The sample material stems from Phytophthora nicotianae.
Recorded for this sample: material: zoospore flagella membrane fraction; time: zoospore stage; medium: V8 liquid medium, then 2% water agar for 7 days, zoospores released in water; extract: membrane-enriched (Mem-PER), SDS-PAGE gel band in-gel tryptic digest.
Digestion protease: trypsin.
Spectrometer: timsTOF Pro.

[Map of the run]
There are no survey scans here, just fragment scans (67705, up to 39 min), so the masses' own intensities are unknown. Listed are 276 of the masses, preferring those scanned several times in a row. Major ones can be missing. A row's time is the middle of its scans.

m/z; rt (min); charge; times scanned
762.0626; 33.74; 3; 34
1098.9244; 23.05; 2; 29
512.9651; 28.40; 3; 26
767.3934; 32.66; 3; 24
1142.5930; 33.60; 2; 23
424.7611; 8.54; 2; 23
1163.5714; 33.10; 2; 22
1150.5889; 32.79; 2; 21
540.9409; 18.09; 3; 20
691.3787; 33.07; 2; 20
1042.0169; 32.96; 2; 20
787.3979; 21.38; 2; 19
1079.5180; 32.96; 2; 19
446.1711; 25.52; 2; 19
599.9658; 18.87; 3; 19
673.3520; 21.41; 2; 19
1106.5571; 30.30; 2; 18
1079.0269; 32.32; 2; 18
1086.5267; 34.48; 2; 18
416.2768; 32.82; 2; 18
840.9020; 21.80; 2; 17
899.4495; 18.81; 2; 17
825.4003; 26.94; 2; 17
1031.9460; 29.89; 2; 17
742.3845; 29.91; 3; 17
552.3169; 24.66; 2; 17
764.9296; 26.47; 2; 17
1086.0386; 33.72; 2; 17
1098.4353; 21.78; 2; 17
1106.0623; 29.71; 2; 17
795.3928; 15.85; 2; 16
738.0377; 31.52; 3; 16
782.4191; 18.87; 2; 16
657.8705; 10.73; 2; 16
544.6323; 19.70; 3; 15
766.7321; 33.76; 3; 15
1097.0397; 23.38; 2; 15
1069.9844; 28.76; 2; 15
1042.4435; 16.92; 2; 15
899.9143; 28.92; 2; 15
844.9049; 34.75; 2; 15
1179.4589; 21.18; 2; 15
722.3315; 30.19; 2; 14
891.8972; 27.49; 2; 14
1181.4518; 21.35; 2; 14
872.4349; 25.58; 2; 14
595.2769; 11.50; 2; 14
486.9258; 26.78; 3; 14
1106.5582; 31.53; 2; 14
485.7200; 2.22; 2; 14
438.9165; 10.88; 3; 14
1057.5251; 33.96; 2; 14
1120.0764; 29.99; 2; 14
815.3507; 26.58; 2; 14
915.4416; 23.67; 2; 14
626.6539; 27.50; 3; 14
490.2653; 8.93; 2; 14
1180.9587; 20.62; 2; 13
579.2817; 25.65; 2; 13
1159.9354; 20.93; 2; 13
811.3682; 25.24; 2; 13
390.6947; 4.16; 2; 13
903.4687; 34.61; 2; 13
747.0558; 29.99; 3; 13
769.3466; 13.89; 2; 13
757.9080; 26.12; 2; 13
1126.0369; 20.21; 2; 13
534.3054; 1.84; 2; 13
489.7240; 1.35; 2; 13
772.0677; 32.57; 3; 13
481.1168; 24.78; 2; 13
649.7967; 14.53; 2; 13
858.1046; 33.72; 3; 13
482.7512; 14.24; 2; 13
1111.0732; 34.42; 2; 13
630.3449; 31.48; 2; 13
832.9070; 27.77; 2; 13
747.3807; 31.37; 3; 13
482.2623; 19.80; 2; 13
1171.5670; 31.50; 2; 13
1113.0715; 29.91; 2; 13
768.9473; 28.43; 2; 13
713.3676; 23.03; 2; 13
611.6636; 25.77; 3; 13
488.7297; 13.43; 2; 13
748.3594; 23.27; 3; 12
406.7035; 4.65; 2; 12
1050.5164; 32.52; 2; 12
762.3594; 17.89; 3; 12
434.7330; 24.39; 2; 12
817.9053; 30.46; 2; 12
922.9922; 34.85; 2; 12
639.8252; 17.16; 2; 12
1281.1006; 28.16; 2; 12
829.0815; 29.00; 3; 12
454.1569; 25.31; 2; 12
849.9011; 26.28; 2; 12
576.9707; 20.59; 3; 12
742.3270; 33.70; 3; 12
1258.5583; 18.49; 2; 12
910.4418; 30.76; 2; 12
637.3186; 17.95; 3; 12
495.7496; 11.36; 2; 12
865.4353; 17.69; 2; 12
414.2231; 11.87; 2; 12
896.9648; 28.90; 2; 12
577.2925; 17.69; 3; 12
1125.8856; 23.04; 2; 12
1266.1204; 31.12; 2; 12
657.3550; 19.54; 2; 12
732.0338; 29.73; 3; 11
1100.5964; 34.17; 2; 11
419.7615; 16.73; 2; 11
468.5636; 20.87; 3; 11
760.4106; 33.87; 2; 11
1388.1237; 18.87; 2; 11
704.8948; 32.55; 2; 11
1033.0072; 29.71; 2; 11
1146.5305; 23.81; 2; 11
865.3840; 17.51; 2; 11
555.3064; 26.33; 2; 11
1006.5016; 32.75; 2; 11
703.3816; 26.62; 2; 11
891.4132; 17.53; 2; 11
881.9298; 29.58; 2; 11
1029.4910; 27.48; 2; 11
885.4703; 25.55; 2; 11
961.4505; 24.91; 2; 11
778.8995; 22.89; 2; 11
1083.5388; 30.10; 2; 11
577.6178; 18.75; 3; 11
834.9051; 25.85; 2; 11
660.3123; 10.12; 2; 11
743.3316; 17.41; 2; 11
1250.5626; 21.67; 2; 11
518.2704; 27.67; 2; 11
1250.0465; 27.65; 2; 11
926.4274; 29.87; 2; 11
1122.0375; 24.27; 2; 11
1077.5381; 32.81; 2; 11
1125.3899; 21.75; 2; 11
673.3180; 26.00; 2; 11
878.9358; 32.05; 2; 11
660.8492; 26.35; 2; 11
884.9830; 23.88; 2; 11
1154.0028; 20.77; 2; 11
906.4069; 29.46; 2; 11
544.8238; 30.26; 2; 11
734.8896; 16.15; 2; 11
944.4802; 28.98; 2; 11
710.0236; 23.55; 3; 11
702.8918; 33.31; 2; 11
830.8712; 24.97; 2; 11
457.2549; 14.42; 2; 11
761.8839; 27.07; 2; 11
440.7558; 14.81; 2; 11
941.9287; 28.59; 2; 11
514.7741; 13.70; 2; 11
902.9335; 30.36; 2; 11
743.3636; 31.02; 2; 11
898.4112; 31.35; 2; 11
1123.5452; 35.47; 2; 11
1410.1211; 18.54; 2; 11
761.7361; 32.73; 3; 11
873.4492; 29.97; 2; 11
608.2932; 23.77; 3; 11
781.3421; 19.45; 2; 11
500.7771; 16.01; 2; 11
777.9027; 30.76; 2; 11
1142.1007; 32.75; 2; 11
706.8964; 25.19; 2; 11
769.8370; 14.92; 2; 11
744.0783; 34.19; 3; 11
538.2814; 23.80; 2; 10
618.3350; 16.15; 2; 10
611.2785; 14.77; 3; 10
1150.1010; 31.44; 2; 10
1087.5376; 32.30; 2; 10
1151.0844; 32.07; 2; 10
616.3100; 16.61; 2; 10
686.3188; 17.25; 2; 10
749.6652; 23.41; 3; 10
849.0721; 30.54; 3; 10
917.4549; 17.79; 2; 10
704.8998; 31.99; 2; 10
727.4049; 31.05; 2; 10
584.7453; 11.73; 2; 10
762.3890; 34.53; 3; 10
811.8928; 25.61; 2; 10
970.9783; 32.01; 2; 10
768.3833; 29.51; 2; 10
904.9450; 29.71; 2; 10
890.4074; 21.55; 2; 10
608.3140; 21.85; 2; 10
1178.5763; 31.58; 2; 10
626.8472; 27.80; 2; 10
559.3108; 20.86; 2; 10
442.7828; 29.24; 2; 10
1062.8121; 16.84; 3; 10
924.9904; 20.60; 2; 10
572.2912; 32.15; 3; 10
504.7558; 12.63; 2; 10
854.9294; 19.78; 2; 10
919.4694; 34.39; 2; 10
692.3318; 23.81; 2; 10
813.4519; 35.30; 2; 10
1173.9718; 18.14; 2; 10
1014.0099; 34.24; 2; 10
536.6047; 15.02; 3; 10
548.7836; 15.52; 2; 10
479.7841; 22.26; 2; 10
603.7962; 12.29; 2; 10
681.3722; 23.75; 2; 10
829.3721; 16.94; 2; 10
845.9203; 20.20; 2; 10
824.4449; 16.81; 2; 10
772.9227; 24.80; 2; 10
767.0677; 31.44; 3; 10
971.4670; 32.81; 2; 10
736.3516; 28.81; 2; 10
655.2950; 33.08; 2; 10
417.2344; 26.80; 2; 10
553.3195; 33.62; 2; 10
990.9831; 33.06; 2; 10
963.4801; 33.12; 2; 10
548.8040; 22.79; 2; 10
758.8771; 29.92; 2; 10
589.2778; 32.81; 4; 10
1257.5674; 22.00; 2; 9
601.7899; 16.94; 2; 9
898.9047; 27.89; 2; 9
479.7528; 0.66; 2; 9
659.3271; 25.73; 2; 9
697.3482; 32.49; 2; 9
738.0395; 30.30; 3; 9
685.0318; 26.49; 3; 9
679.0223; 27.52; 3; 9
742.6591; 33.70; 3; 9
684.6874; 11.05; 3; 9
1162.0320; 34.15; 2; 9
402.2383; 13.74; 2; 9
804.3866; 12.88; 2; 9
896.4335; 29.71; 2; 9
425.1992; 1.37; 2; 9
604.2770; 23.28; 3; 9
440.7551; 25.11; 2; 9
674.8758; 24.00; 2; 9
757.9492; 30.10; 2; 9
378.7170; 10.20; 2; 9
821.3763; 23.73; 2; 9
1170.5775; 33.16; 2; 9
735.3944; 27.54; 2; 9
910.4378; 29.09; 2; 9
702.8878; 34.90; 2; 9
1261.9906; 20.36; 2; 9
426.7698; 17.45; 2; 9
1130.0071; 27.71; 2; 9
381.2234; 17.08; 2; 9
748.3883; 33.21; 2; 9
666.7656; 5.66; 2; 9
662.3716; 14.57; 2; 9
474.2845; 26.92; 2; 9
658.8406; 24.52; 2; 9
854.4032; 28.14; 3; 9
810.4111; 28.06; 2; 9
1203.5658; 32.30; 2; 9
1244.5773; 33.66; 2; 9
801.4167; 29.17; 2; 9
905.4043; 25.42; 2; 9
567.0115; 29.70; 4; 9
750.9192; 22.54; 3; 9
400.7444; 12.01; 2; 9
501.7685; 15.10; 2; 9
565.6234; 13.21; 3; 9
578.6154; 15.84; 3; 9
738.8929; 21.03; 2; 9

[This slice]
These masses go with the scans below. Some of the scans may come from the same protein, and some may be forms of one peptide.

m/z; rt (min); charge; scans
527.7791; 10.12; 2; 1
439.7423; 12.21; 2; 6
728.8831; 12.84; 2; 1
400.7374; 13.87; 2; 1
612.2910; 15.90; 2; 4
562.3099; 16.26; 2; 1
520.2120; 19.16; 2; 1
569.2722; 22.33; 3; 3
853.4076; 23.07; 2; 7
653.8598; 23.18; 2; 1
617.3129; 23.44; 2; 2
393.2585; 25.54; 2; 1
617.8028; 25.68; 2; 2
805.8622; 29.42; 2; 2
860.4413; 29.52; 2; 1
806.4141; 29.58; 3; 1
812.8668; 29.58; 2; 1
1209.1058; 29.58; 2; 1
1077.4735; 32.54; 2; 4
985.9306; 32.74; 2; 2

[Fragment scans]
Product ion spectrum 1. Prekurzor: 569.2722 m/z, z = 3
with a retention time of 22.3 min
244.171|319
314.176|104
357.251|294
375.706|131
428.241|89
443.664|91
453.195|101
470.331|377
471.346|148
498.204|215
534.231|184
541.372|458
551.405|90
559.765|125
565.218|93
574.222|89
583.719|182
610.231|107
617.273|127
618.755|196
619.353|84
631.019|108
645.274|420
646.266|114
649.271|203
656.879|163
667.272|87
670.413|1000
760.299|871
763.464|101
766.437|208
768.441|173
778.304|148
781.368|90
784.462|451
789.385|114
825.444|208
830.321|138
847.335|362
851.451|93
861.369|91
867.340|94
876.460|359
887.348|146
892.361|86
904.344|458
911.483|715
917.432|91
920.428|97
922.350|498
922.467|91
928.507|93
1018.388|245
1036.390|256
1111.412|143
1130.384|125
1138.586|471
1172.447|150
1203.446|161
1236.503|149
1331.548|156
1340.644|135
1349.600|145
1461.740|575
Proposed peptide: EDDRFDSGNEALLPK, very strong
Protein: Uncharacterized protein (L914_02099, W2P0Q5)
Interpreted peaks:
244.171|319 <unknown>
314.176|104 <unknown>
357.251|294 <y3+>
375.706|131 <unknown>
428.241|89 <unknown>
443.664|91 <unknown>
453.195|101 <unknown>
470.331|377 <y4+>
471.346|148 <unknown>
498.204|215 <b4-H2O+>
534.231|184 <int(DDRF)>
541.372|458 <y5+>
551.405|90 <unknown>
559.765|125 <unknown>
565.218|93 <unknown>
574.222|89 <b10-H2O++>
583.719|182 <unknown>
610.231|107 <b11-NH3++>
617.273|127 <unknown>
618.755|196 <unknown>
619.353|84 <unknown>
631.019|108 <unknown>
645.274|420 <b5-H2O+>
646.266|114 <unknown>
649.271|203 <unknown>
656.879|163 <unknown>
667.272|87 <unknown>
670.413|1000 <y6+>
760.299|871 <b6-H2O+>
763.464|101 <unknown>
766.437|208 <y7-H2O+>
768.441|173 <unknown>
778.304|148 <b6+>
781.368|90 <unknown>
784.462|451 <y7+>
789.385|114 <unknown>
825.444|208 <unknown>
830.321|138 <unknown>
847.335|362 <b7-H2O+>
851.451|93 <unknown>
861.369|91 <unknown>
867.340|94 <unknown>
876.460|359 <unknown>
887.348|146 <unknown>
892.361|86 <unknown>
904.344|458 <b8-H2O+>
911.483|715 <y9-NH3+>
917.432|91 <unknown>
920.428|97 <unknown>
922.350|498 <b8+>
922.467|91 <unknown>
928.507|93 <y9+>
1018.388|245 <b9-H2O+>
1036.390|256 <b9+>
1111.412|143 <unknown>
1130.384|125 <unknown>
1138.586|471 <unknown>
1172.447|150 <unknown>
1203.446|161 <unknown>
1236.503|149 <unknown>
1331.548|156 <b12-H2O+>
1340.644|135 <unknown>
1349.600|145 <unknown>
1461.740|575 <y13+>

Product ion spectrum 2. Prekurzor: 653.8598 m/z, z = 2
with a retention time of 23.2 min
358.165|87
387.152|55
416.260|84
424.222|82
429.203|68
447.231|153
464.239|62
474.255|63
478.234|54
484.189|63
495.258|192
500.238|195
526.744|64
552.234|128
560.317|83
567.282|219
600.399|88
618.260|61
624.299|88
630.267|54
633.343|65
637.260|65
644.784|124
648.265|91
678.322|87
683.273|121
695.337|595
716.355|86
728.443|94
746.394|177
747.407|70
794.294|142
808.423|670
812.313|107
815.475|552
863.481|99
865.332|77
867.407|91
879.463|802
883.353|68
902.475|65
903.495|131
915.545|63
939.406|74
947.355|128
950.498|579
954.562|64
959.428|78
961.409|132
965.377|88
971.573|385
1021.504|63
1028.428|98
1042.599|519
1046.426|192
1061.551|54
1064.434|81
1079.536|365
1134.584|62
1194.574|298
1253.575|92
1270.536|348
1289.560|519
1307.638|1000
Proposed peptide: TYAGVSQAILQR, strong
Protein: Translation initiation factor eIF2B subunit epsilon (L914_01976, W2P160)
Interpreted peaks:
358.165|87 <unknown>
387.152|55 <unknown>
416.260|84 <y3+>
424.222|82 <unknown>
429.203|68 <unknown>
447.231|153 <unknown>
464.239|62 <unknown>
474.255|63 <unknown>
478.234|54 <unknown>
484.189|63 <unknown>
495.258|192 <unknown>
500.238|195 <unknown>
526.744|64 <unknown>
552.234|128 <unknown>
560.317|83 <unknown>
567.282|219 <unknown>
600.399|88 <unknown>
618.260|61 <unknown>
624.299|88 <unknown>
630.267|54 <unknown>
633.343|65 <unknown>
637.260|65 <unknown>
644.784|124 <unknown>
648.265|91 <unknown>
678.322|87 <unknown>
683.273|121 <unknown>
695.337|595 <unknown>
716.355|86 <unknown>
728.443|94 <y6+>
746.394|177 <unknown>
747.407|70 <unknown>
794.294|142 <unknown>
808.423|670 <unknown>
812.313|107 <unknown>
815.475|552 <y7+>
863.481|99 <unknown>
865.332|77 <unknown>
867.407|91 <unknown>
879.463|802 <unknown>
883.353|68 <unknown>
902.475|65 <unknown>
903.495|131 <unknown>
915.545|63 <unknown>
939.406|74 <unknown>
947.355|128 <unknown>
950.498|579 <unknown>
954.562|64 <unknown>
959.428|78 <unknown>
961.409|132 <unknown>
965.377|88 <unknown>
971.573|385 <y9+>
1021.504|63 <unknown>
1028.428|98 <unknown>
1042.599|519 <y10+>
1046.426|192 <unknown>
1061.551|54 <unknown>
1064.434|81 <unknown>
1079.536|365 <unknown>
1134.584|62 <unknown>
1194.574|298 <unknown>
1253.575|92 <unknown>
1270.536|348 <unknown>
1289.560|519 <unknown>
1307.638|1000 <unknown>

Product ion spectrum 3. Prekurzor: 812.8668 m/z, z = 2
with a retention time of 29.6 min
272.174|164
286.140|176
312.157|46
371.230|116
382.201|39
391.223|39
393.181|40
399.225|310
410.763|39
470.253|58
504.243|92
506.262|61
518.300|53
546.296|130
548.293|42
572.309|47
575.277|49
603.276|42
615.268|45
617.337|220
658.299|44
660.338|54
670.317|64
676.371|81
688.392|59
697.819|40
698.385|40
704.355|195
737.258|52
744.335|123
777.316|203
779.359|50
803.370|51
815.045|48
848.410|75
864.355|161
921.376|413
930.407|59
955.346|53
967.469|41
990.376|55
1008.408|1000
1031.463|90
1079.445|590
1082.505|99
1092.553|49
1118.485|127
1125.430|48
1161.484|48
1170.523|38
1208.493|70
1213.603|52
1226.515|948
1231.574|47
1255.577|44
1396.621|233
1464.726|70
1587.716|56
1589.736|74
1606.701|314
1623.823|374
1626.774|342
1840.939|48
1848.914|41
Proposed peptide: DLGIFASGSC[Propionamide]TDDPR, strong
Protein: Uncharacterized protein (L914_08419, W2NDP1)
Interpreted peaks:
272.174|164 <y2+>
286.140|176 <b3+>
312.157|46 <unknown>
371.230|116 <a4+>
382.201|39 <unknown>
391.223|39 <unknown>
393.181|40 <unknown>
399.225|310 <b4+>
410.763|39 <unknown>
470.253|58 <unknown>
504.243|92 <unknown>
506.262|61 <unknown>
518.300|53 <a5+>
546.296|130 <b5+>
548.293|42 <unknown>
572.309|47 <unknown>
575.277|49 <unknown>
603.276|42 <y5+>
615.268|45 <unknown>
617.337|220 <b6+>
658.299|44 <unknown>
660.338|54 <unknown>
670.317|64 <unknown>
676.371|81 <unknown>
688.392|59 <unknown>
697.819|40 <unknown>
698.385|40 <unknown>
704.355|195 <unknown>
737.258|52 <unknown>
744.335|123 <unknown>
777.316|203 <y6+>
779.359|50 <unknown>
803.370|51 <unknown>
815.045|48 <unknown>
848.410|75 <b9+>
864.355|161 <y7+>
921.376|413 <y8+>
930.407|59 <unknown>
955.346|53 <unknown>
967.469|41 <unknown>
990.376|55 <unknown>
1008.408|1000 <y9+>
1031.463|90 <unknown>
1079.445|590 <y10+>
1082.505|99 <unknown>
1092.553|49 <unknown>
1118.485|127 <unknown>
1125.430|48 <unknown>
1161.484|48 <unknown>
1170.523|38 <unknown>
1208.493|70 <y11-H2O+>
1213.603|52 <unknown>
1226.515|948 <y11+>
1231.574|47 <unknown>
1255.577|44 <unknown>
1396.621|233 <y13+>
1464.726|70 <unknown>
1587.716|56 <unknown>
1589.736|74 <unknown>
1606.701|314 <unknown>
1623.823|374 <unknown>
1626.774|342 <unknown>
1840.939|48 <unknown>
1848.914|41 <unknown>

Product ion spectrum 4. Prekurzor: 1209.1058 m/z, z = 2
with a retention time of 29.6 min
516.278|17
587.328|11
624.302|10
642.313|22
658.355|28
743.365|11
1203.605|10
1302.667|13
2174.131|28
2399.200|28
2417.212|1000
Proposed peptide: GDAPTTVTATTVVEETSVAASPQGK, strong
Protein: non-specific serine/threonine protein kinase (AM587_10005270, W2GJQ0)
Interpreted peaks:
516.278|17 <y5+>
587.328|11 <y6+>
624.302|10 <b7-H2O+>
642.313|22 <b7+>
658.355|28 <y7+>
743.365|11 <b8+>
1203.605|10 <y12+>
1302.667|13 <y13+>
2174.131|28 <y22+>
2399.200|28 <unknown>
2417.212|1000 <precursor+>

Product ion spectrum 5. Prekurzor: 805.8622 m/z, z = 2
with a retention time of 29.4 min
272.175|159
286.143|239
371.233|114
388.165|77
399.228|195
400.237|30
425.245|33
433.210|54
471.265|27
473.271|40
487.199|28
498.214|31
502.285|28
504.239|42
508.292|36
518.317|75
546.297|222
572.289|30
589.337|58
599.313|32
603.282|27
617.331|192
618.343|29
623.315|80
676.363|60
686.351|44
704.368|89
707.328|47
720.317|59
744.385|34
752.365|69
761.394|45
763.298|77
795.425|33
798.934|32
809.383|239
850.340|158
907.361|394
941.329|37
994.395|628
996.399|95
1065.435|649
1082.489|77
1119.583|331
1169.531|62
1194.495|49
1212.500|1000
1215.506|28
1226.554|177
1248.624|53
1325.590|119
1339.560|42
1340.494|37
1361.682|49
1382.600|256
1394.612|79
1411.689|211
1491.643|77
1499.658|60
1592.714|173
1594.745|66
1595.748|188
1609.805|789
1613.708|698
Relative to scan 3, the neutral mass is about 14.01 Da lighter. Shared peaks include that scan's b3+, b4+, b5+, b6+, y2+ and y5+. Shifted by that mass: that scan's y6+ to 763.298, y7+ to 850.340, y8+ to 907.361, y9+ to 994.395, y10+ to 1065.435.
Proposed peptide: DLGIFASGSC[Carbamidomethyl]TDDPR, very strong
Protein: Uncharacterized protein (L914_08419, W2NDP1)
Interpreted peaks:
272.175|159 <y2+>
286.143|239 <b3+>
371.233|114 <a4+>
388.165|77 <unknown>
399.228|195 <b4+>
400.237|30 <unknown>
425.245|33 <unknown>
433.210|54 <unknown>
471.265|27 <unknown>
473.271|40 <unknown>
487.199|28 <unknown>
498.214|31 <unknown>
502.285|28 <unknown>
504.239|42 <unknown>
508.292|36 <unknown>
518.317|75 <unknown>
546.297|222 <b5+>
572.289|30 <unknown>
589.337|58 <a6+>
599.313|32 <b6-H2O+>
603.282|27 <y5+>
617.331|192 <b6+>
618.343|29 <unknown>
623.315|80 <unknown>
676.363|60 <unknown>
686.351|44 <b7-H2O+>
704.368|89 <b7+>
707.328|47 <unknown>
720.317|59 <unknown>
744.385|34 <unknown>
752.365|69 <unknown>
761.394|45 <b8+>
763.298|77 <y6+>
795.425|33 <unknown>
798.934|32 <unknown>
809.383|239 <unknown>
850.340|158 <y7+>
907.361|394 <y8+>
941.329|37 <unknown>
994.395|628 <y9+>
996.399|95 <unknown>
1065.435|649 <y10+>
1082.489|77 <unknown>
1119.583|331 <unknown>
1169.531|62 <unknown>
1194.495|49 <y11-H2O+>
1212.500|1000 <y11+>
1215.506|28 <unknown>
1226.554|177 <unknown>
1248.624|53 <unknown>
1325.590|119 <y12+>
1339.560|42 <b13+>
1340.494|37 <unknown>
1361.682|49 <unknown>
1382.600|256 <y13+>
1394.612|79 <unknown>
1411.689|211 <unknown>
1491.643|77 <unknown>
1499.658|60 <unknown>
1592.714|173 <unknown>
1594.745|66 <unknown>
1595.748|188 <unknown>
1609.805|789 <unknown>
1613.708|698 <unknown>

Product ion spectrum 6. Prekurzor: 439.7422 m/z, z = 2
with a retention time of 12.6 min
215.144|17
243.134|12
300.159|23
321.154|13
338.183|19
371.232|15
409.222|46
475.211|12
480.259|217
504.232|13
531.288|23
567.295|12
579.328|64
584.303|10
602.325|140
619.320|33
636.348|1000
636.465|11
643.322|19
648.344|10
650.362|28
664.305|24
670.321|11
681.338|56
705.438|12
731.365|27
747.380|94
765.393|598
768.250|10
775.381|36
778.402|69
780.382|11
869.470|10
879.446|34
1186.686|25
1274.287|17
Proposed peptide: LEGVAAYR, very strong
Protein: Uncharacterized protein (L914_08419, W2NDP1)
Interpreted peaks:
215.144|17 <a2+>
243.134|12 <b2+>
300.159|23 <b3+>
321.154|13 <y2-NH3+>
338.183|19 <y2+>
371.232|15 <unknown>
409.222|46 <y3+>
475.211|12 <unknown>
480.259|217 <y4+>
504.232|13 <unknown>
531.288|23 <unknown>
567.295|12 <unknown>
579.328|64 <y5+>
584.303|10 <unknown>
602.325|140 <unknown>
619.320|33 <y6-NH3+>
636.348|1000 <y6+>
636.465|11 <unknown>
643.322|19 <unknown>
648.344|10 <unknown>
650.362|28 <unknown>
664.305|24 <unknown>
670.321|11 <unknown>
681.338|56 <unknown>
705.438|12 <unknown>
731.365|27 <unknown>
747.380|94 <y7-H2O+>
765.393|598 <y7+>
768.250|10 <unknown>
775.381|36 <unknown>
778.402|69 <unknown>
780.382|11 <unknown>
869.470|10 <unknown>
879.446|34 <unknown>
1186.686|25 <unknown>
1274.287|17 <unknown>

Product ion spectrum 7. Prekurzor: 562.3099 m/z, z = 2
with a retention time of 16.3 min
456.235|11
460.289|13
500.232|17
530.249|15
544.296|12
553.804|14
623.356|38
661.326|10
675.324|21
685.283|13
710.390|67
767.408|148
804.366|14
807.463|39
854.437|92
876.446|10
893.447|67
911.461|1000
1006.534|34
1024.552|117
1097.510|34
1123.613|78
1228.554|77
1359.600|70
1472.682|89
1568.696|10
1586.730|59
Proposed peptide: VIGSGSYSVVR, very strong
Protein: non-specific serine/threonine protein kinase (AM587_10005270, W2GJQ0)
Interpreted peaks:
456.235|11 <y9++>
460.289|13 <y4+>
500.232|17 <unknown>
530.249|15 <unknown>
544.296|12 <unknown>
553.804|14 <precursor-NH3++>
623.356|38 <y5+>
661.326|10 <unknown>
675.324|21 <unknown>
685.283|13 <unknown>
710.390|67 <y6+>
767.408|148 <y7+>
804.366|14 <unknown>
807.463|39 <unknown>
854.437|92 <y8+>
876.446|10 <unknown>
893.447|67 <y9-H2O+>
911.461|1000 <y9+>
1006.534|34 <y10-H2O+>
1024.552|117 <y10+>
1097.510|34 <unknown>
1123.613|78 <precursor+>
1228.554|77 <unknown>
1359.600|70 <unknown>
1472.682|89 <unknown>
1568.696|10 <unknown>
1586.730|59 <unknown>

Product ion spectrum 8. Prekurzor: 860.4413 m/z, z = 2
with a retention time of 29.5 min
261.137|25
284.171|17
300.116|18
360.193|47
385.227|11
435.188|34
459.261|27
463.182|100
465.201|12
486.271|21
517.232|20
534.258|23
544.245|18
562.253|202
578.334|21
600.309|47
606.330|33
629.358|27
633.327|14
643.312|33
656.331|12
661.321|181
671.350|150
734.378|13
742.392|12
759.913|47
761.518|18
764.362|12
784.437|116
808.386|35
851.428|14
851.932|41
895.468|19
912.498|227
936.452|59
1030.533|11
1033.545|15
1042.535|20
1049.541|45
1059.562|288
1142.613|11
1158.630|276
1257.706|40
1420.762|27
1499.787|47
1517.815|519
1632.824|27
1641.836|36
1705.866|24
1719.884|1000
Proposed peptide: SDPYVVFQLANTTHK, very strong
Protein: Multiple C2 and transmembrane domain-containing protein 1 (AM587_10016040, W2M7H2)
Interpreted peaks:
261.137|25 <unknown>
284.171|17 <y2+>
300.116|18 <b3+>
360.193|47 <int(PYV)>
385.227|11 <y3+>
435.188|34 <a4+>
459.261|27 <int(PYVV)>
463.182|100 <b4+>
465.201|12 <unknown>
486.271|21 <y4+>
517.232|20 <unknown>
534.258|23 <a5+>
544.245|18 <b5-H2O+>
562.253|202 <b5+>
578.334|21 <unknown>
600.309|47 <y5+>
606.330|33 <int(PYVVF)>
629.358|27 <y11++>
633.327|14 <a6+>
643.312|33 <b6-H2O+>
656.331|12 <unknown>
661.321|181 <b6+>
671.350|150 <y6+>
734.378|13 <unknown>
742.392|12 <unknown>
759.913|47 <unknown>
761.518|18 <unknown>
764.362|12 <unknown>
784.437|116 <y7+>
808.386|35 <b7+>
851.428|14 <precursor-H2O++>
851.932|41 <precursor-NH3++>
895.468|19 <y8-NH3+>
912.498|227 <y8+>
936.452|59 <b8+>
1030.533|11 <unknown>
1033.545|15 <unknown>
1042.535|20 <y9-NH3+>
1049.541|45 <b9+>
1059.562|288 <y9+>
1142.613|11 <unknown>
1158.630|276 <y10+>
1257.706|40 <y11+>
1420.762|27 <y12+>
1499.787|47 <y13-H2O+>
1517.815|519 <y13+>
1632.824|27 <y14+>
1641.836|36 <unknown>
1705.866|24 <unknown>
1719.884|1000 <precursor+>

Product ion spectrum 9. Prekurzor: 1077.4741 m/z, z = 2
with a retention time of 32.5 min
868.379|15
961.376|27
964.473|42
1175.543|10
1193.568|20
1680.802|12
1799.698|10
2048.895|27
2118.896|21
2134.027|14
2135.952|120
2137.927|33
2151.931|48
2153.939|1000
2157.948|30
Proposed peptide: unassigned

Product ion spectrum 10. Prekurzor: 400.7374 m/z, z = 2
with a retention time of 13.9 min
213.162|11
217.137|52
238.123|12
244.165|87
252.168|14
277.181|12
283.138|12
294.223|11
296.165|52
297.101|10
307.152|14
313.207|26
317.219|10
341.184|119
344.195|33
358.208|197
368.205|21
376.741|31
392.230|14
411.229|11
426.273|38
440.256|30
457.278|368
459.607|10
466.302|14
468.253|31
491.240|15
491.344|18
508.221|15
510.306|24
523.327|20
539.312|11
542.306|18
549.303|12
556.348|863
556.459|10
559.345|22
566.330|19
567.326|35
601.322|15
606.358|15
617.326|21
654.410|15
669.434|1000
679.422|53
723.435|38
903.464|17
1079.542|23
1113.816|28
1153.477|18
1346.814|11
Proposed peptide: MLVVNPK, very strong
Protein: non-specific serine/threonine protein kinase (AM587_10005270, W2GJQ0)
Interpreted peaks:
213.162|11 <int(LV)>
217.137|52 <a2+>
238.123|12 <unknown>
244.165|87 <y2+>
252.168|14 <unknown>
277.181|12 <unknown>
283.138|12 <unknown>
294.223|11 <unknown>
296.165|52 <unknown>
297.101|10 <unknown>
307.152|14 <unknown>
313.207|26 <unknown>
317.219|10 <unknown>
341.184|119 <y3-NH3+>
344.195|33 <b3+>
358.208|197 <y3+>
368.205|21 <unknown>
376.741|31 <unknown>
392.230|14 <precursor-NH3++>
411.229|11 <unknown>
426.273|38 <int(LVVN)>
440.256|30 <y4-NH3+>
457.278|368 <y4+>
459.607|10 <unknown>
466.302|14 <unknown>
468.253|31 <unknown>
491.240|15 <unknown>
491.344|18 <unknown>
508.221|15 <unknown>
510.306|24 <unknown>
523.327|20 <unknown>
539.312|11 <y5-NH3+>
542.306|18 <unknown>
549.303|12 <unknown>
556.348|863 <y5+>
556.459|10 <unknown>
559.345|22 <unknown>
566.330|19 <unknown>
567.326|35 <unknown>
601.322|15 <unknown>
606.358|15 <unknown>
617.326|21 <unknown>
654.410|15 <unknown>
669.434|1000 <y6+>
679.422|53 <unknown>
723.435|38 <unknown>
903.464|17 <unknown>
1079.542|23 <unknown>
1113.816|28 <unknown>
1153.477|18 <unknown>
1346.814|11 <unknown>

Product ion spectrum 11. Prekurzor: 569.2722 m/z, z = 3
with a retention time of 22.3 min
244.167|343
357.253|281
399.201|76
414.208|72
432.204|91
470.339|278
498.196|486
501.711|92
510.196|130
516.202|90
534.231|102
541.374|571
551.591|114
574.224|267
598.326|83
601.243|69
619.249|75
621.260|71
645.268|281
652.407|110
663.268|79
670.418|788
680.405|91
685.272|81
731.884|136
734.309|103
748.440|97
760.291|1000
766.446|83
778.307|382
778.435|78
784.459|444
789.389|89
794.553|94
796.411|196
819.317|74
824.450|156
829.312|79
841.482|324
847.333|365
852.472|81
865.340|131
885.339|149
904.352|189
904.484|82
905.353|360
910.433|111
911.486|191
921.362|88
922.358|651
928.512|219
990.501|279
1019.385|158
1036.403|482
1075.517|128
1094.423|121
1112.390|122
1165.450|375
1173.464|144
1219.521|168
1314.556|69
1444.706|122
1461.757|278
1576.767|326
The same precursor as scan 1 and at about the same time. The peaks in common include scan 1's b9+, y3+, y4+, y5+, y6+, y7+, y9+ and y13+.
Proposed peptide: EDDRFDSGNEALLPK, very strong
Protein: Uncharacterized protein (L914_02099, W2P0Q5)
Interpreted peaks:
244.167|343 <y2+>
357.253|281 <y3+>
399.201|76 <unknown>
414.208|72 <unknown>
432.204|91 <unknown>
470.339|278 <y4+>
498.196|486 <b4-H2O+>
501.711|92 <unknown>
510.196|130 <b9-NH3++>
516.202|90 <b4+>
534.231|102 <int(DDRF)>
541.374|571 <y5+>
551.591|114 <unknown>
574.224|267 <b10-H2O++>
598.326|83 <unknown>
601.243|69 <unknown>
619.249|75 <unknown>
621.260|71 <unknown>
645.268|281 <b5-H2O+>
652.407|110 <y6-H2O+>
663.268|79 <b5+>
670.418|788 <y6+>
680.405|91 <unknown>
685.272|81 <unknown>
731.884|136 <unknown>
734.309|103 <unknown>
748.440|97 <unknown>
760.291|1000 <b6-H2O+>
766.446|83 <y7-H2O+>
778.307|382 <b6+>
778.435|78 <unknown>
784.459|444 <y7+>
789.389|89 <unknown>
794.553|94 <unknown>
796.411|196 <unknown>
819.317|74 <unknown>
824.450|156 <y8-NH3+>
829.312|79 <unknown>
841.482|324 <y8+>
847.333|365 <b7-H2O+>
852.472|81 <unknown>
865.340|131 <b7+>
885.339|149 <unknown>
904.352|189 <b8-H2O+>
904.484|82 <unknown>
905.353|360 <unknown>
910.433|111 <unknown>
911.486|191 <y9-NH3+>
921.362|88 <unknown>
922.358|651 <b8+>
928.512|219 <y9+>
990.501|279 <unknown>
1019.385|158 <b9-NH3+>
1036.403|482 <b9+>
1075.517|128 <unknown>
1094.423|121 <unknown>
1112.390|122 <unknown>
1165.450|375 <b10+>
1173.464|144 <unknown>
1219.521|168 <unknown>
1314.556|69 <unknown>
1444.706|122 <y13-NH3+>
1461.757|278 <y13+>
1576.767|326 <y14+>

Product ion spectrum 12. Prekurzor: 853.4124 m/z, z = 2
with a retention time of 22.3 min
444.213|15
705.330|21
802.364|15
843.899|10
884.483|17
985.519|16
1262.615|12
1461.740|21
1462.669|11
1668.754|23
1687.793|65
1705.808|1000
Proposed peptide: EDDRFDSGNEALLPK, weak
Protein: Uncharacterized protein (L914_02099, W2P0Q5), if the peptide is right
Interpreted peaks:
444.213|15 <unknown>
705.330|21 <unknown>
802.364|15 <unknown>
843.899|10 <unknown>
884.483|17 <unknown>
985.519|16 <unknown>
1262.615|12 <unknown>
1461.740|21 <y13+>
1462.669|11 <b13+>
1668.754|23 <unknown>
1687.793|65 <unknown>
1705.808|1000 <precursor+>

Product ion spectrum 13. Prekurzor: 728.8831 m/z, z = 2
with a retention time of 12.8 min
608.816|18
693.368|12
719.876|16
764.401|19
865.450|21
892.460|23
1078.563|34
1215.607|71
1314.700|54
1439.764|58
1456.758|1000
Proposed peptide: AAVHSVQATISMNK, very strong
Protein: non-specific serine/threonine protein kinase (AM587_10005270, W2GJQ0)
Interpreted peaks:
608.816|18 <unknown>
693.368|12 <b7+>
719.876|16 <precursor-H2O++>
764.401|19 <b8+>
865.450|21 <b9+>
892.460|23 <y8+>
1078.563|34 <y10+>
1215.607|71 <y11+>
1314.700|54 <y12+>
1439.764|58 <unknown>
1456.758|1000 <precursor+>

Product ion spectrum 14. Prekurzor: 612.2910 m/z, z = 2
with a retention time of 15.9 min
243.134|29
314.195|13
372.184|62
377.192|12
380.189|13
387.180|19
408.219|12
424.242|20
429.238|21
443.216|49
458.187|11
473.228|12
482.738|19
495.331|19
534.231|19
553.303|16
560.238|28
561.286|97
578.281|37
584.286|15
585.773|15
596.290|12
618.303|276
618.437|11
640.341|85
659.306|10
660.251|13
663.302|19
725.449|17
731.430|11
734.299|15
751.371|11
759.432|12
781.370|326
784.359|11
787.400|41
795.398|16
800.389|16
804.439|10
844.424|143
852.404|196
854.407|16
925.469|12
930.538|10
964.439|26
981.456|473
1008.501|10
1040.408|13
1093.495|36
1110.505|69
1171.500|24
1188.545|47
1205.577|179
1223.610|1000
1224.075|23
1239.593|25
Proposed peptide: LEEAGYSNEVI, weak
Protein: Uncharacterized protein (L915_20981, W2HTG3), if the peptide is right
Interpreted peaks:
243.134|29 <b2+>
314.195|13 <unknown>
372.184|62 <unknown>
377.192|12 <unknown>
380.189|13 <unknown>
387.180|19 <unknown>
408.219|12 <unknown>
424.242|20 <unknown>
429.238|21 <unknown>
443.216|49 <b4+>
458.187|11 <unknown>
473.228|12 <unknown>
482.738|19 <unknown>
495.331|19 <unknown>
534.231|19 <unknown>
553.303|16 <unknown>
560.238|28 <unknown>
561.286|97 <y5+>
578.281|37 <unknown>
584.286|15 <unknown>
585.773|15 <unknown>
596.290|12 <unknown>
618.303|276 <unknown>
618.437|11 <unknown>
640.341|85 <unknown>
659.306|10 <unknown>
660.251|13 <unknown>
663.302|19 <b6+>
725.449|17 <unknown>
731.430|11 <unknown>
734.299|15 <unknown>
751.371|11 <unknown>
759.432|12 <unknown>
781.370|326 <y7+>
784.359|11 <unknown>
787.400|41 <unknown>
795.398|16 <unknown>
800.389|16 <unknown>
804.439|10 <unknown>
844.424|143 <unknown>
852.404|196 <y8+>
854.407|16 <unknown>
925.469|12 <unknown>
930.538|10 <unknown>
964.439|26 <y9-NH3+>
981.456|473 <y9+>
1008.501|10 <unknown>
1040.408|13 <unknown>
1093.495|36 <unknown>
1110.505|69 <y10+>
1171.500|24 <unknown>
1188.545|47 <unknown>
1205.577|179 <unknown>
1223.610|1000 <unknown>
1224.075|23 <unknown>
1239.593|25 <unknown>

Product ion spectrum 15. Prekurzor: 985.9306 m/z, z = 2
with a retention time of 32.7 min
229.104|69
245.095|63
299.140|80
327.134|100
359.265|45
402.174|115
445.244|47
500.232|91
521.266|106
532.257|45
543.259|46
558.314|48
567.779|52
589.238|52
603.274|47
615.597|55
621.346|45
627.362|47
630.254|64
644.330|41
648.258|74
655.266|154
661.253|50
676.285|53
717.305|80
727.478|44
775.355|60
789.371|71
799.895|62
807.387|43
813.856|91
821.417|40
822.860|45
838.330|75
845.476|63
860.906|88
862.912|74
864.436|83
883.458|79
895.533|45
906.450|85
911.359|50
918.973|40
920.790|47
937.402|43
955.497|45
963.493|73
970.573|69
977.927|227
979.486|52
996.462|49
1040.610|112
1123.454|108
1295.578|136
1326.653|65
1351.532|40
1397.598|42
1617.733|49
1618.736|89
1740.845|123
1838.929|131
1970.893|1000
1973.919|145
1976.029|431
Proposed peptide: YYFDSPYWDNVSTDAK, strong
Protein: non-specific serine/threonine protein kinase (AM587_10005270, W2GJQ0)
Interpreted peaks:
229.104|69 <unknown>
245.095|63 <unknown>
299.140|80 <a2+>
327.134|100 <b2+>
359.265|45 <unknown>
402.174|115 <unknown>
445.244|47 <unknown>
500.232|91 <unknown>
521.266|106 <y5+>
532.257|45 <unknown>
543.259|46 <unknown>
558.314|48 <unknown>
567.779|52 <unknown>
589.238|52 <b4+>
603.274|47 <unknown>
615.597|55 <unknown>
621.346|45 <unknown>
627.362|47 <unknown>
630.254|64 <unknown>
644.330|41 <unknown>
648.258|74 <unknown>
655.266|154 <unknown>
661.253|50 <unknown>
676.285|53 <unknown>
717.305|80 <unknown>
727.478|44 <unknown>
775.355|60 <unknown>
789.371|71 <unknown>
799.895|62 <unknown>
807.387|43 <unknown>
813.856|91 <y14-H2O++>
821.417|40 <unknown>
822.860|45 <y14++>
838.330|75 <unknown>
845.476|63 <unknown>
860.906|88 <unknown>
862.912|74 <unknown>
864.436|83 <unknown>
883.458|79 <unknown>
895.533|45 <unknown>
906.450|85 <unknown>
911.359|50 <unknown>
918.973|40 <unknown>
920.790|47 <unknown>
937.402|43 <unknown>
955.497|45 <unknown>
963.493|73 <unknown>
970.573|69 <unknown>
977.927|227 <unknown>
979.486|52 <unknown>
996.462|49 <unknown>
1040.610|112 <unknown>
1123.454|108 <unknown>
1295.578|136 <y11+>
1326.653|65 <unknown>
1351.532|40 <b10+>
1397.598|42 <unknown>
1617.733|49 <unknown>
1618.736|89 <unknown>
1740.845|123 <unknown>
1838.929|131 <unknown>
1970.893|1000 <unknown>
1973.919|145 <unknown>
1976.029|431 <unknown>

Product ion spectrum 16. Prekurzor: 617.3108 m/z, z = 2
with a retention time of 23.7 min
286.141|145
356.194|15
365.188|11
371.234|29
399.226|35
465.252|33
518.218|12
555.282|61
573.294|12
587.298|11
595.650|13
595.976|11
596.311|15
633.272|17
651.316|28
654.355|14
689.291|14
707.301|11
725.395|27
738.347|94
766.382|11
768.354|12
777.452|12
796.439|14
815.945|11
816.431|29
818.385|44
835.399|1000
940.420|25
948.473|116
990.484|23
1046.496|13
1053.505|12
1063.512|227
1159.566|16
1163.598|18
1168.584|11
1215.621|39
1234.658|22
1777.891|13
Proposed peptide: AVDLPSADFNGK, very strong
Protein: Multiple C2 and transmembrane domain-containing protein 1 (AM587_10016040, W2M7H2)
Interpreted peaks:
286.141|145 <b3+>
356.194|15 <unknown>
365.188|11 <unknown>
371.234|29 <a4+>
399.226|35 <b4+>
465.252|33 <y4+>
518.218|12 <unknown>
555.282|61 <unknown>
573.294|12 <unknown>
587.298|11 <unknown>
595.650|13 <unknown>
595.976|11 <unknown>
596.311|15 <unknown>
633.272|17 <unknown>
651.316|28 <y6+>
654.355|14 <b7+>
689.291|14 <unknown>
707.301|11 <unknown>
725.395|27 <unknown>
738.347|94 <y7+>
766.382|11 <unknown>
768.354|12 <unknown>
777.452|12 <unknown>
796.439|14 <unknown>
815.945|11 <unknown>
816.431|29 <unknown>
818.385|44 <unknown>
835.399|1000 <y8+>
940.420|25 <unknown>
948.473|116 <y9+>
990.484|23 <unknown>
1046.496|13 <y10-NH3+>
1053.505|12 <unknown>
1063.512|227 <y10+>
1159.566|16 <unknown>
1163.598|18 <unknown>
1168.584|11 <unknown>
1215.621|39 <unknown>
1234.658|22 <unknown>
1777.891|13 <unknown>
Probably co-isolated: AM[Oxidation]LNIHEDIAAVAEAHK/3 at m/z 616.98, with y7+ 725.395 | y8+ 796.439 | b8+ 940.420 | b9+ 1053.505 | y16+ 1777.891

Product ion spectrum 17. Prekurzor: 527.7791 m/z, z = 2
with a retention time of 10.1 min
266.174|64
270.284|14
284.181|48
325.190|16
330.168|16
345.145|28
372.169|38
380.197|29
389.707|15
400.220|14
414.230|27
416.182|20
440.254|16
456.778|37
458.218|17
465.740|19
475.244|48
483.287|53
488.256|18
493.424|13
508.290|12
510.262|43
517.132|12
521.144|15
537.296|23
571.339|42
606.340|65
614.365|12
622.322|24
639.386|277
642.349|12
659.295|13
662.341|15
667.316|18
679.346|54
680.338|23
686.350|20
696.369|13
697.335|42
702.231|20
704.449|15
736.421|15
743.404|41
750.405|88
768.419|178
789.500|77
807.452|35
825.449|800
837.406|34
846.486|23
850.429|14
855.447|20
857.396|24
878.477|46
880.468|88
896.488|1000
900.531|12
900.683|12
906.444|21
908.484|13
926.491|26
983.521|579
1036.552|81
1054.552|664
Proposed peptide: ASAGELLEHK, very strong
Protein: non-specific serine/threonine protein kinase (AM587_10005270, W2GJQ0)
Interpreted peaks:
266.174|64 <unknown>
270.284|14 <unknown>
284.181|48 <unknown>
325.190|16 <unknown>
330.168|16 <unknown>
345.145|28 <int(SAGE)>
372.169|38 <unknown>
380.197|29 <int(LEH)>
389.707|15 <unknown>
400.220|14 <unknown>
414.230|27 <unknown>
416.182|20 <b5+>
440.254|16 <unknown>
456.778|37 <unknown>
458.218|17 <unknown>
465.740|19 <unknown>
475.244|48 <unknown>
483.287|53 <unknown>
488.256|18 <unknown>
493.424|13 <unknown>
508.290|12 <y4-H2O+>
510.262|43 <unknown>
517.132|12 <unknown>
521.144|15 <unknown>
537.296|23 <unknown>
571.339|42 <unknown>
606.340|65 <unknown>
614.365|12 <unknown>
622.322|24 <unknown>
639.386|277 <y5+>
642.349|12 <b7+>
659.295|13 <unknown>
662.341|15 <unknown>
667.316|18 <unknown>
679.346|54 <unknown>
680.338|23 <unknown>
686.350|20 <unknown>
696.369|13 <unknown>
697.335|42 <unknown>
702.231|20 <unknown>
704.449|15 <unknown>
736.421|15 <unknown>
743.404|41 <unknown>
750.405|88 <unknown>
768.419|178 <unknown>
789.500|77 <unknown>
807.452|35 <unknown>
825.449|800 <y7+>
837.406|34 <unknown>
846.486|23 <unknown>
850.429|14 <unknown>
855.447|20 <unknown>
857.396|24 <unknown>
878.477|46 <y8-H2O+>
880.468|88 <unknown>
896.488|1000 <y8+>
900.531|12 <unknown>
900.683|12 <unknown>
906.444|21 <unknown>
908.484|13 <unknown>
926.491|26 <unknown>
983.521|579 <y9+>
1036.552|81 <unknown>
1054.552|664 <precursor+>

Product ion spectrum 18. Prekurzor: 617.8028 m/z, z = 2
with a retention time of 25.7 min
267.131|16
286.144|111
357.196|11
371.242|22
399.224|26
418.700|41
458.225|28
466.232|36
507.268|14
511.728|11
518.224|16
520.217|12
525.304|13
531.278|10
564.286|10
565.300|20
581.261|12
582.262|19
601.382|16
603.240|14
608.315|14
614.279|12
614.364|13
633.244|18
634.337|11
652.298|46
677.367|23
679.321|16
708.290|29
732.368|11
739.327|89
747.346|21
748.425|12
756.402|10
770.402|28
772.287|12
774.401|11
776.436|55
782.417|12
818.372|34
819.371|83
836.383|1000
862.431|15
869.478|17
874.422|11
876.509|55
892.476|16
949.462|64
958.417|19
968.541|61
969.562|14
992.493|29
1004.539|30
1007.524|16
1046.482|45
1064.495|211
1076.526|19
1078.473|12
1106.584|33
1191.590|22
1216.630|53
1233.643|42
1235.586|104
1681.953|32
Against scan 16, this peptide measures about 0.98 Da heavier. Shared peaks include that scan's b3+ and b4+. Moved by the same mass: that scan's y4+ to 466.232, y6+ to 652.298, y7+ to 739.327, y8+ to 836.383, y9+ to 949.462.
Proposed peptide: AVDLPSADFN[Deamidated]GK, strong
Protein: Multiple C2 and transmembrane domain-containing protein 1 (AM587_10016040, W2M7H2)
Interpreted peaks:
267.131|16 <unknown>
286.144|111 <b3+>
357.196|11 <unknown>
371.242|22 <unknown>
399.224|26 <b4+>
418.700|41 <y8++>
458.225|28 <unknown>
466.232|36 <y4+>
507.268|14 <unknown>
511.728|11 <unknown>
518.224|16 <int(PSADF)>
520.217|12 <unknown>
525.304|13 <unknown>
531.278|10 <unknown>
564.286|10 <unknown>
565.300|20 <b6-H2O+>
581.261|12 <y5+>
582.262|19 <unknown>
601.382|16 <unknown>
603.240|14 <unknown>
608.315|14 <unknown>
614.279|12 <unknown>
614.364|13 <unknown>
633.244|18 <unknown>
634.337|11 <unknown>
652.298|46 <y6+>
677.367|23 <unknown>
679.321|16 <unknown>
708.290|29 <unknown>
732.368|11 <unknown>
739.327|89 <y7+>
747.346|21 <unknown>
748.425|12 <unknown>
756.402|10 <unknown>
770.402|28 <unknown>
772.287|12 <unknown>
774.401|11 <unknown>
776.436|55 <unknown>
782.417|12 <unknown>
818.372|34 <y8-H2O+>
819.371|83 <y8-NH3+>
836.383|1000 <y8+>
862.431|15 <unknown>
869.478|17 <unknown>
874.422|11 <unknown>
876.509|55 <unknown>
892.476|16 <unknown>
949.462|64 <y9+>
958.417|19 <unknown>
968.541|61 <unknown>
969.562|14 <unknown>
992.493|29 <unknown>
1004.539|30 <unknown>
1007.524|16 <unknown>
1046.482|45 <y10-H2O+>
1064.495|211 <y10+>
1076.526|19 <unknown>
1078.473|12 <unknown>
1106.584|33 <unknown>
1191.590|22 <unknown>
1216.630|53 <unknown>
1233.643|42 <unknown>
1235.586|104 <unknown>
1681.953|32 <unknown>

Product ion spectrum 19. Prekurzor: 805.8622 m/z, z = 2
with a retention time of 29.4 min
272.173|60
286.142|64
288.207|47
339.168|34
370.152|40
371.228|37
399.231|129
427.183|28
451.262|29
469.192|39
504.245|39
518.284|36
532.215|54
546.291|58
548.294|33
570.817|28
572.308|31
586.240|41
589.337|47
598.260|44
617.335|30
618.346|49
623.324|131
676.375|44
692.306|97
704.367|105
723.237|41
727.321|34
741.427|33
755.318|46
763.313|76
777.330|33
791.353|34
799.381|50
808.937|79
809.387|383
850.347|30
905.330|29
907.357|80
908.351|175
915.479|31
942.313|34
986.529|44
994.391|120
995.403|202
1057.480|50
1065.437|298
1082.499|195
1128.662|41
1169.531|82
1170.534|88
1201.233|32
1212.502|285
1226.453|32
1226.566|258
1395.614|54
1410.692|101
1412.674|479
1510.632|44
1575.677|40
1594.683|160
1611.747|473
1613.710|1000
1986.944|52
Same precursor as scan 5 and at about the same time. Shared peaks include scan 5's b7+, y2+, y6+, y7+, y8+, y9+, y10+ and y11+.
Proposed peptide: DLGIFASGSC[Carbamidomethyl]TDDPR, very strong
Protein: Uncharacterized protein (L914_08419, W2NDP1)
Interpreted peaks:
272.173|60 <y2+>
286.142|64 <b3+>
288.207|47 <unknown>
339.168|34 <unknown>
370.152|40 <unknown>
371.228|37 <unknown>
399.231|129 <b4+>
427.183|28 <unknown>
451.262|29 <unknown>
469.192|39 <unknown>
504.245|39 <unknown>
518.284|36 <unknown>
532.215|54 <unknown>
546.291|58 <b5+>
548.294|33 <unknown>
570.817|28 <unknown>
572.308|31 <unknown>
586.240|41 <y5-NH3+>
589.337|47 <a6+>
598.260|44 <unknown>
617.335|30 <b6+>
618.346|49 <unknown>
623.324|131 <unknown>
676.375|44 <a7+>
692.306|97 <unknown>
704.367|105 <b7+>
723.237|41 <unknown>
727.321|34 <unknown>
741.427|33 <unknown>
755.318|46 <unknown>
763.313|76 <y6+>
777.330|33 <unknown>
791.353|34 <unknown>
799.381|50 <unknown>
808.937|79 <unknown>
809.387|383 <unknown>
850.347|30 <y7+>
905.330|29 <unknown>
907.357|80 <y8+>
908.351|175 <unknown>
915.479|31 <unknown>
942.313|34 <unknown>
986.529|44 <unknown>
994.391|120 <y9+>
995.403|202 <unknown>
1057.480|50 <unknown>
1065.437|298 <y10+>
1082.499|195 <unknown>
1128.662|41 <unknown>
1169.531|82 <unknown>
1170.534|88 <unknown>
1201.233|32 <unknown>
1212.502|285 <y11+>
1226.453|32 <unknown>
1226.566|258 <unknown>
1395.614|54 <unknown>
1410.692|101 <unknown>
1412.674|479 <unknown>
1510.632|44 <unknown>
1575.677|40 <unknown>
1594.683|160 <unknown>
1611.747|473 <unknown>
1613.710|1000 <unknown>
1986.944|52 <unknown>

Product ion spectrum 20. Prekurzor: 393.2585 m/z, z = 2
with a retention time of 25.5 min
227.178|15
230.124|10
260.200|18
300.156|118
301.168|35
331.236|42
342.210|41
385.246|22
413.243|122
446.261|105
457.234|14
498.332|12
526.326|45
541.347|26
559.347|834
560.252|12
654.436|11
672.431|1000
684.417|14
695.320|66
Proposed peptide: ILIDAIK, strong
Protein: non-specific serine/threonine protein kinase (AM587_10005270, W2GJQ0)
Interpreted peaks:
227.178|15 <b2+>
230.124|10 <unknown>
260.200|18 <y2+>
300.156|118 <int(IDA)>
301.168|35 <unknown>
331.236|42 <y3+>
342.210|41 <unknown>
385.246|22 <unknown>
413.243|122 <int(LIDA)>
446.261|105 <y4+>
457.234|14 <unknown>
498.332|12 <a5+>
526.326|45 <b5+>
541.347|26 <unknown>
559.347|834 <y5+>
560.252|12 <unknown>
654.436|11 <unknown>
672.431|1000 <y6+>
684.417|14 <unknown>
695.320|66 <unknown>

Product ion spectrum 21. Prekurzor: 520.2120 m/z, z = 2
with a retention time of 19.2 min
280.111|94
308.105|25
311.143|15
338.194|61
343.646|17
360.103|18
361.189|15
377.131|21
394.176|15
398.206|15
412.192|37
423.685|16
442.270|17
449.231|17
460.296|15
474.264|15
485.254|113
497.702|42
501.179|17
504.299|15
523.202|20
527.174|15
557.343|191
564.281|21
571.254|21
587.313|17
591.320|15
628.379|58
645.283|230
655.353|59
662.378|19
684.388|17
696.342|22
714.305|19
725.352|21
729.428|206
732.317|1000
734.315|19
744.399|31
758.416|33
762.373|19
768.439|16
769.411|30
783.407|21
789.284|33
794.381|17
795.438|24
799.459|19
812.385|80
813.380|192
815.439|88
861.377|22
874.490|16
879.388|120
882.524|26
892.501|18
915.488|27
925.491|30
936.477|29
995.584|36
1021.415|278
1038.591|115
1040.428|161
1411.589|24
Proposed peptide: C[Carbamidomethyl]FSC[Carbamidomethyl]FYR, very strong
Protein: non-specific serine/threonine protein kinase (AM587_10005270, W2GJQ0)
Interpreted peaks:
280.111|94 <a2+>
308.105|25 <b2+>
311.143|15 <unknown>
338.194|61 <unknown>
343.646|17 <unknown>
360.103|18 <unknown>
361.189|15 <unknown>
377.131|21 <b3-H2O+>
394.176|15 <unknown>
398.206|15 <unknown>
412.192|37 <unknown>
423.685|16 <unknown>
442.270|17 <unknown>
449.231|17 <unknown>
460.296|15 <unknown>
474.264|15 <unknown>
485.254|113 <y3+>
497.702|42 <unknown>
501.179|17 <unknown>
504.299|15 <unknown>
523.202|20 <unknown>
527.174|15 <unknown>
557.343|191 <unknown>
564.281|21 <unknown>
571.254|21 <unknown>
587.313|17 <unknown>
591.320|15 <unknown>
628.379|58 <unknown>
645.283|230 <y4+>
655.353|59 <unknown>
662.378|19 <unknown>
684.388|17 <unknown>
696.342|22 <unknown>
714.305|19 <y5-H2O+>
725.352|21 <unknown>
729.428|206 <unknown>
732.317|1000 <y5+>
734.315|19 <unknown>
744.399|31 <unknown>
758.416|33 <unknown>
762.373|19 <unknown>
768.439|16 <unknown>
769.411|30 <unknown>
783.407|21 <unknown>
789.284|33 <unknown>
794.381|17 <unknown>
795.438|24 <unknown>
799.459|19 <unknown>
812.385|80 <unknown>
813.380|192 <unknown>
815.439|88 <unknown>
861.377|22 <y6-H2O+>
874.490|16 <unknown>
879.388|120 <y6+>
882.524|26 <unknown>
892.501|18 <unknown>
915.488|27 <unknown>
925.491|30 <unknown>
936.477|29 <unknown>
995.584|36 <unknown>
1021.415|278 <unknown>
1038.591|115 <unknown>
1040.428|161 <unknown>
1411.589|24 <unknown>
Probably co-isolated: FYTAPTAIR/2 at m/z 520.29, with b2+ 311.143 | b3+ 412.192 | y5+ 557.343 | y6+ 628.379 | y7+ 729.428

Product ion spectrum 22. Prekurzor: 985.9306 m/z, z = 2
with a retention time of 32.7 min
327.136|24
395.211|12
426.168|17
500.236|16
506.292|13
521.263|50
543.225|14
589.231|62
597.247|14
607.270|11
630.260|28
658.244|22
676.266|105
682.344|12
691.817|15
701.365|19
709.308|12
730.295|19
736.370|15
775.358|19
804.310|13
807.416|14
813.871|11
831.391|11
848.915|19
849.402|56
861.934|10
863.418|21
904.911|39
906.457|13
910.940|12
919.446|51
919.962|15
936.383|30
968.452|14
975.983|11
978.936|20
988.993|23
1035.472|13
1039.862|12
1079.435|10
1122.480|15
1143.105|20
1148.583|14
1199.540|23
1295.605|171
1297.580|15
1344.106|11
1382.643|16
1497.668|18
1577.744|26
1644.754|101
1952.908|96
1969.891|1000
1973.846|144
Same precursor as scan 15 and at about the same time. The peaks in common include that scan's b2+, b4+, y5+ and y11+.
Proposed peptide: YYFDSPYWDNVSTDAK, strong
Protein: non-specific serine/threonine protein kinase (AM587_10005270, W2GJQ0)
Interpreted peaks:
327.136|24 <b2+>
395.211|12 <unknown>
426.168|17 <int(YFD)>
500.236|16 <unknown>
506.292|13 <unknown>
521.263|50 <y5+>
543.225|14 <unknown>
589.231|62 <b4+>
597.247|14 <unknown>
607.270|11 <unknown>
630.260|28 <unknown>
658.244|22 <b5-H2O+>
676.266|105 <b5+>
682.344|12 <unknown>
691.817|15 <y12++>
701.365|19 <unknown>
709.308|12 <unknown>
730.295|19 <unknown>
736.370|15 <unknown>
775.358|19 <unknown>
804.310|13 <unknown>
807.416|14 <unknown>
813.871|11 <y14-H2O++>
831.391|11 <y8-H2O+>
848.915|19 <unknown>
849.402|56 <y8+>
861.934|10 <unknown>
863.418|21 <unknown>
904.911|39 <unknown>
906.457|13 <unknown>
910.940|12 <unknown>
919.446|51 <unknown>
919.962|15 <unknown>
936.383|30 <b7+>
968.452|14 <unknown>
975.983|11 <unknown>
978.936|20 <unknown>
988.993|23 <unknown>
1035.472|13 <y9+>
1039.862|12 <unknown>
1079.435|10 <unknown>
1122.480|15 <b8+>
1143.105|20 <unknown>
1148.583|14 <unknown>
1199.540|23 <unknown>
1295.605|171 <y11+>
1297.580|15 <unknown>
1344.106|11 <unknown>
1382.643|16 <y12+>
1497.668|18 <y13+>
1577.744|26 <unknown>
1644.754|101 <y14+>
1952.908|96 <unknown>
1969.891|1000 <unknown>
1973.846|144 <unknown>

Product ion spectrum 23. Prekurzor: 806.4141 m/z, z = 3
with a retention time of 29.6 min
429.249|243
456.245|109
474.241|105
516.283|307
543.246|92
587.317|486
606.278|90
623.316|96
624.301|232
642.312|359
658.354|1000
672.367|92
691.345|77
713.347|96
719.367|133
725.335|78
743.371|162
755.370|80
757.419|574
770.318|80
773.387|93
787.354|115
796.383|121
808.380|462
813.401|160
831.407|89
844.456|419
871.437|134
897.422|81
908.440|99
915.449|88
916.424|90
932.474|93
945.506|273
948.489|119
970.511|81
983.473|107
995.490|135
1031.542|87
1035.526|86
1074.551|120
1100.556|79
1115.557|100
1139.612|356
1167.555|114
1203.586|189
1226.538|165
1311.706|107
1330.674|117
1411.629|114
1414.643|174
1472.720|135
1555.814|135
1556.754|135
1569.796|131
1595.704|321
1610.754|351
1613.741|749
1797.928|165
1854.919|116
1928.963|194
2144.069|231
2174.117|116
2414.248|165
Same neutral mass as scan 4, at another charge and at about the same time. The peaks in common include scan 4's b7+, b8+, y5+, y6+, y7+, y12+ and y22+.
Proposed peptide: GDAPTTVTATTVVEETSVAASPQGK, very strong
Protein: non-specific serine/threonine protein kinase (AM587_10005270, W2GJQ0)
Interpreted peaks:
429.249|243 <y4+>
456.245|109 <unknown>
474.241|105 <unknown>
516.283|307 <y5+>
543.246|92 <b6+>
587.317|486 <y6+>
606.278|90 <unknown>
623.316|96 <unknown>
624.301|232 <b7-H2O+>
642.312|359 <b7+>
658.354|1000 <y7+>
672.367|92 <unknown>
691.345|77 <unknown>
713.347|96 <unknown>
719.367|133 <unknown>
725.335|78 <unknown>
743.371|162 <b8+>
755.370|80 <unknown>
757.419|574 <y8+>
770.318|80 <unknown>
773.387|93 <unknown>
787.354|115 <unknown>
796.383|121 <b9-H2O+>
808.380|462 <unknown>
813.401|160 <unknown>
831.407|89 <unknown>
844.456|419 <y9+>
871.437|134 <unknown>
897.422|81 <b10-H2O+>
908.440|99 <unknown>
915.449|88 <b10+>
916.424|90 <unknown>
932.474|93 <unknown>
945.506|273 <y10+>
948.489|119 <unknown>
970.511|81 <unknown>
983.473|107 <unknown>
995.490|135 <unknown>
1031.542|87 <unknown>
1035.526|86 <unknown>
1074.551|120 <y11+>
1100.556|79 <unknown>
1115.557|100 <b12+>
1139.612|356 <unknown>
1167.555|114 <unknown>
1203.586|189 <y12+>
1226.538|165 <unknown>
1311.706|107 <unknown>
1330.674|117 <unknown>
1411.629|114 <unknown>
1414.643|174 <unknown>
1472.720|135 <b15+>
1555.814|135 <unknown>
1556.754|135 <unknown>
1569.796|131 <unknown>
1595.704|321 <unknown>
1610.754|351 <unknown>
1613.741|749 <unknown>
1797.928|165 <unknown>
1854.919|116 <unknown>
1928.963|194 <unknown>
2144.069|231 <unknown>
2174.117|116 <y22+>
2414.248|165 <unknown>

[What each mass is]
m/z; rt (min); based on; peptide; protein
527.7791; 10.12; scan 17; ASAGELLEHK; non-specific serine/threonine protein kinase (W2GJQ0)
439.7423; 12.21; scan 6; LEGVAAYR; Uncharacterized protein (W2NDP1)
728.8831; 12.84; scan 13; AAVHSVQATISMNK; non-specific serine/threonine protein kinase (W2GJQ0)
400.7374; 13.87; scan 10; MLVVNPK; non-specific serine/threonine protein kinase (W2GJQ0)
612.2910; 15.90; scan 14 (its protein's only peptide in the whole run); LEEAGYSNEVI (uncertain); Uncharacterized protein (W2HTG3), if the peptide is right (rests on one peptide)
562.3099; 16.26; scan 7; VIGSGSYSVVR; non-specific serine/threonine protein kinase (W2GJQ0)
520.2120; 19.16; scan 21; C[Carbamidomethyl]FSC[Carbamidomethyl]FYR; non-specific serine/threonine protein kinase (W2GJQ0)
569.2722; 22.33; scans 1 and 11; EDDRFDSGNEALLPK; Uncharacterized protein (W2P0Q5)
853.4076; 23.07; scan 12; EDDRFDSGNEALLPK (uncertain); Uncharacterized protein (W2P0Q5), if the peptide is right
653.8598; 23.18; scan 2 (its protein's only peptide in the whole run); TYAGVSQAILQR; Translation initiation factor eIF2B subunit epsilon (W2P160) (rests on one peptide)
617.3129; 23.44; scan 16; AVDLPSADFNGK; Multiple C2 and transmembrane domain-containing protein 1 (W2M7H2)
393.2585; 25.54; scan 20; ILIDAIK; non-specific serine/threonine protein kinase (W2GJQ0)
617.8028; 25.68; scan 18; AVDLPSADFN[Deamidated]GK; Multiple C2 and transmembrane domain-containing protein 1 (W2M7H2)
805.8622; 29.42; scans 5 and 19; DLGIFASGSC[Carbamidomethyl]TDDPR; Uncharacterized protein (W2NDP1)
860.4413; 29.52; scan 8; SDPYVVFQLANTTHK; Multiple C2 and transmembrane domain-containing protein 1 (W2M7H2)
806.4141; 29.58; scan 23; GDAPTTVTATTVVEETSVAASPQGK; non-specific serine/threonine protein kinase (W2GJQ0)
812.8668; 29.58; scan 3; DLGIFASGSC[Propionamide]TDDPR; Uncharacterized protein (W2NDP1)
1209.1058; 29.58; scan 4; GDAPTTVTATTVVEETSVAASPQGK; non-specific serine/threonine protein kinase (W2GJQ0)
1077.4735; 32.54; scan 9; unlabelled; -
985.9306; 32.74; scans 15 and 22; YYFDSPYWDNVSTDAK; non-specific serine/threonine protein kinase (W2GJQ0)

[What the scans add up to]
- Scans 3, 5, 6 and 19: 2 peptides of Uncharacterized protein (L914_08419, W2NDP1). These scans cover residues 67-81 and 108-115 of its 180 residues.
- Scans 4, 7, 10, 13, 15, 17, 20, 21, 22 and 23: 8 peptides of non-specific serine/threonine protein kinase (AM587_10005270, W2GJQ0). These scans cover residues 3-9, 22-46, 58-68, 158-164, 270-285, 291-297, 300-309 and 339-352 of its 370 residues.
- Scans 8, 16 and 18: 2 peptides of Multiple C2 and transmembrane domain-containing protein 1 (AM587_10016040, W2M7H2). These scans cover residues 11-37 of its 131 residues.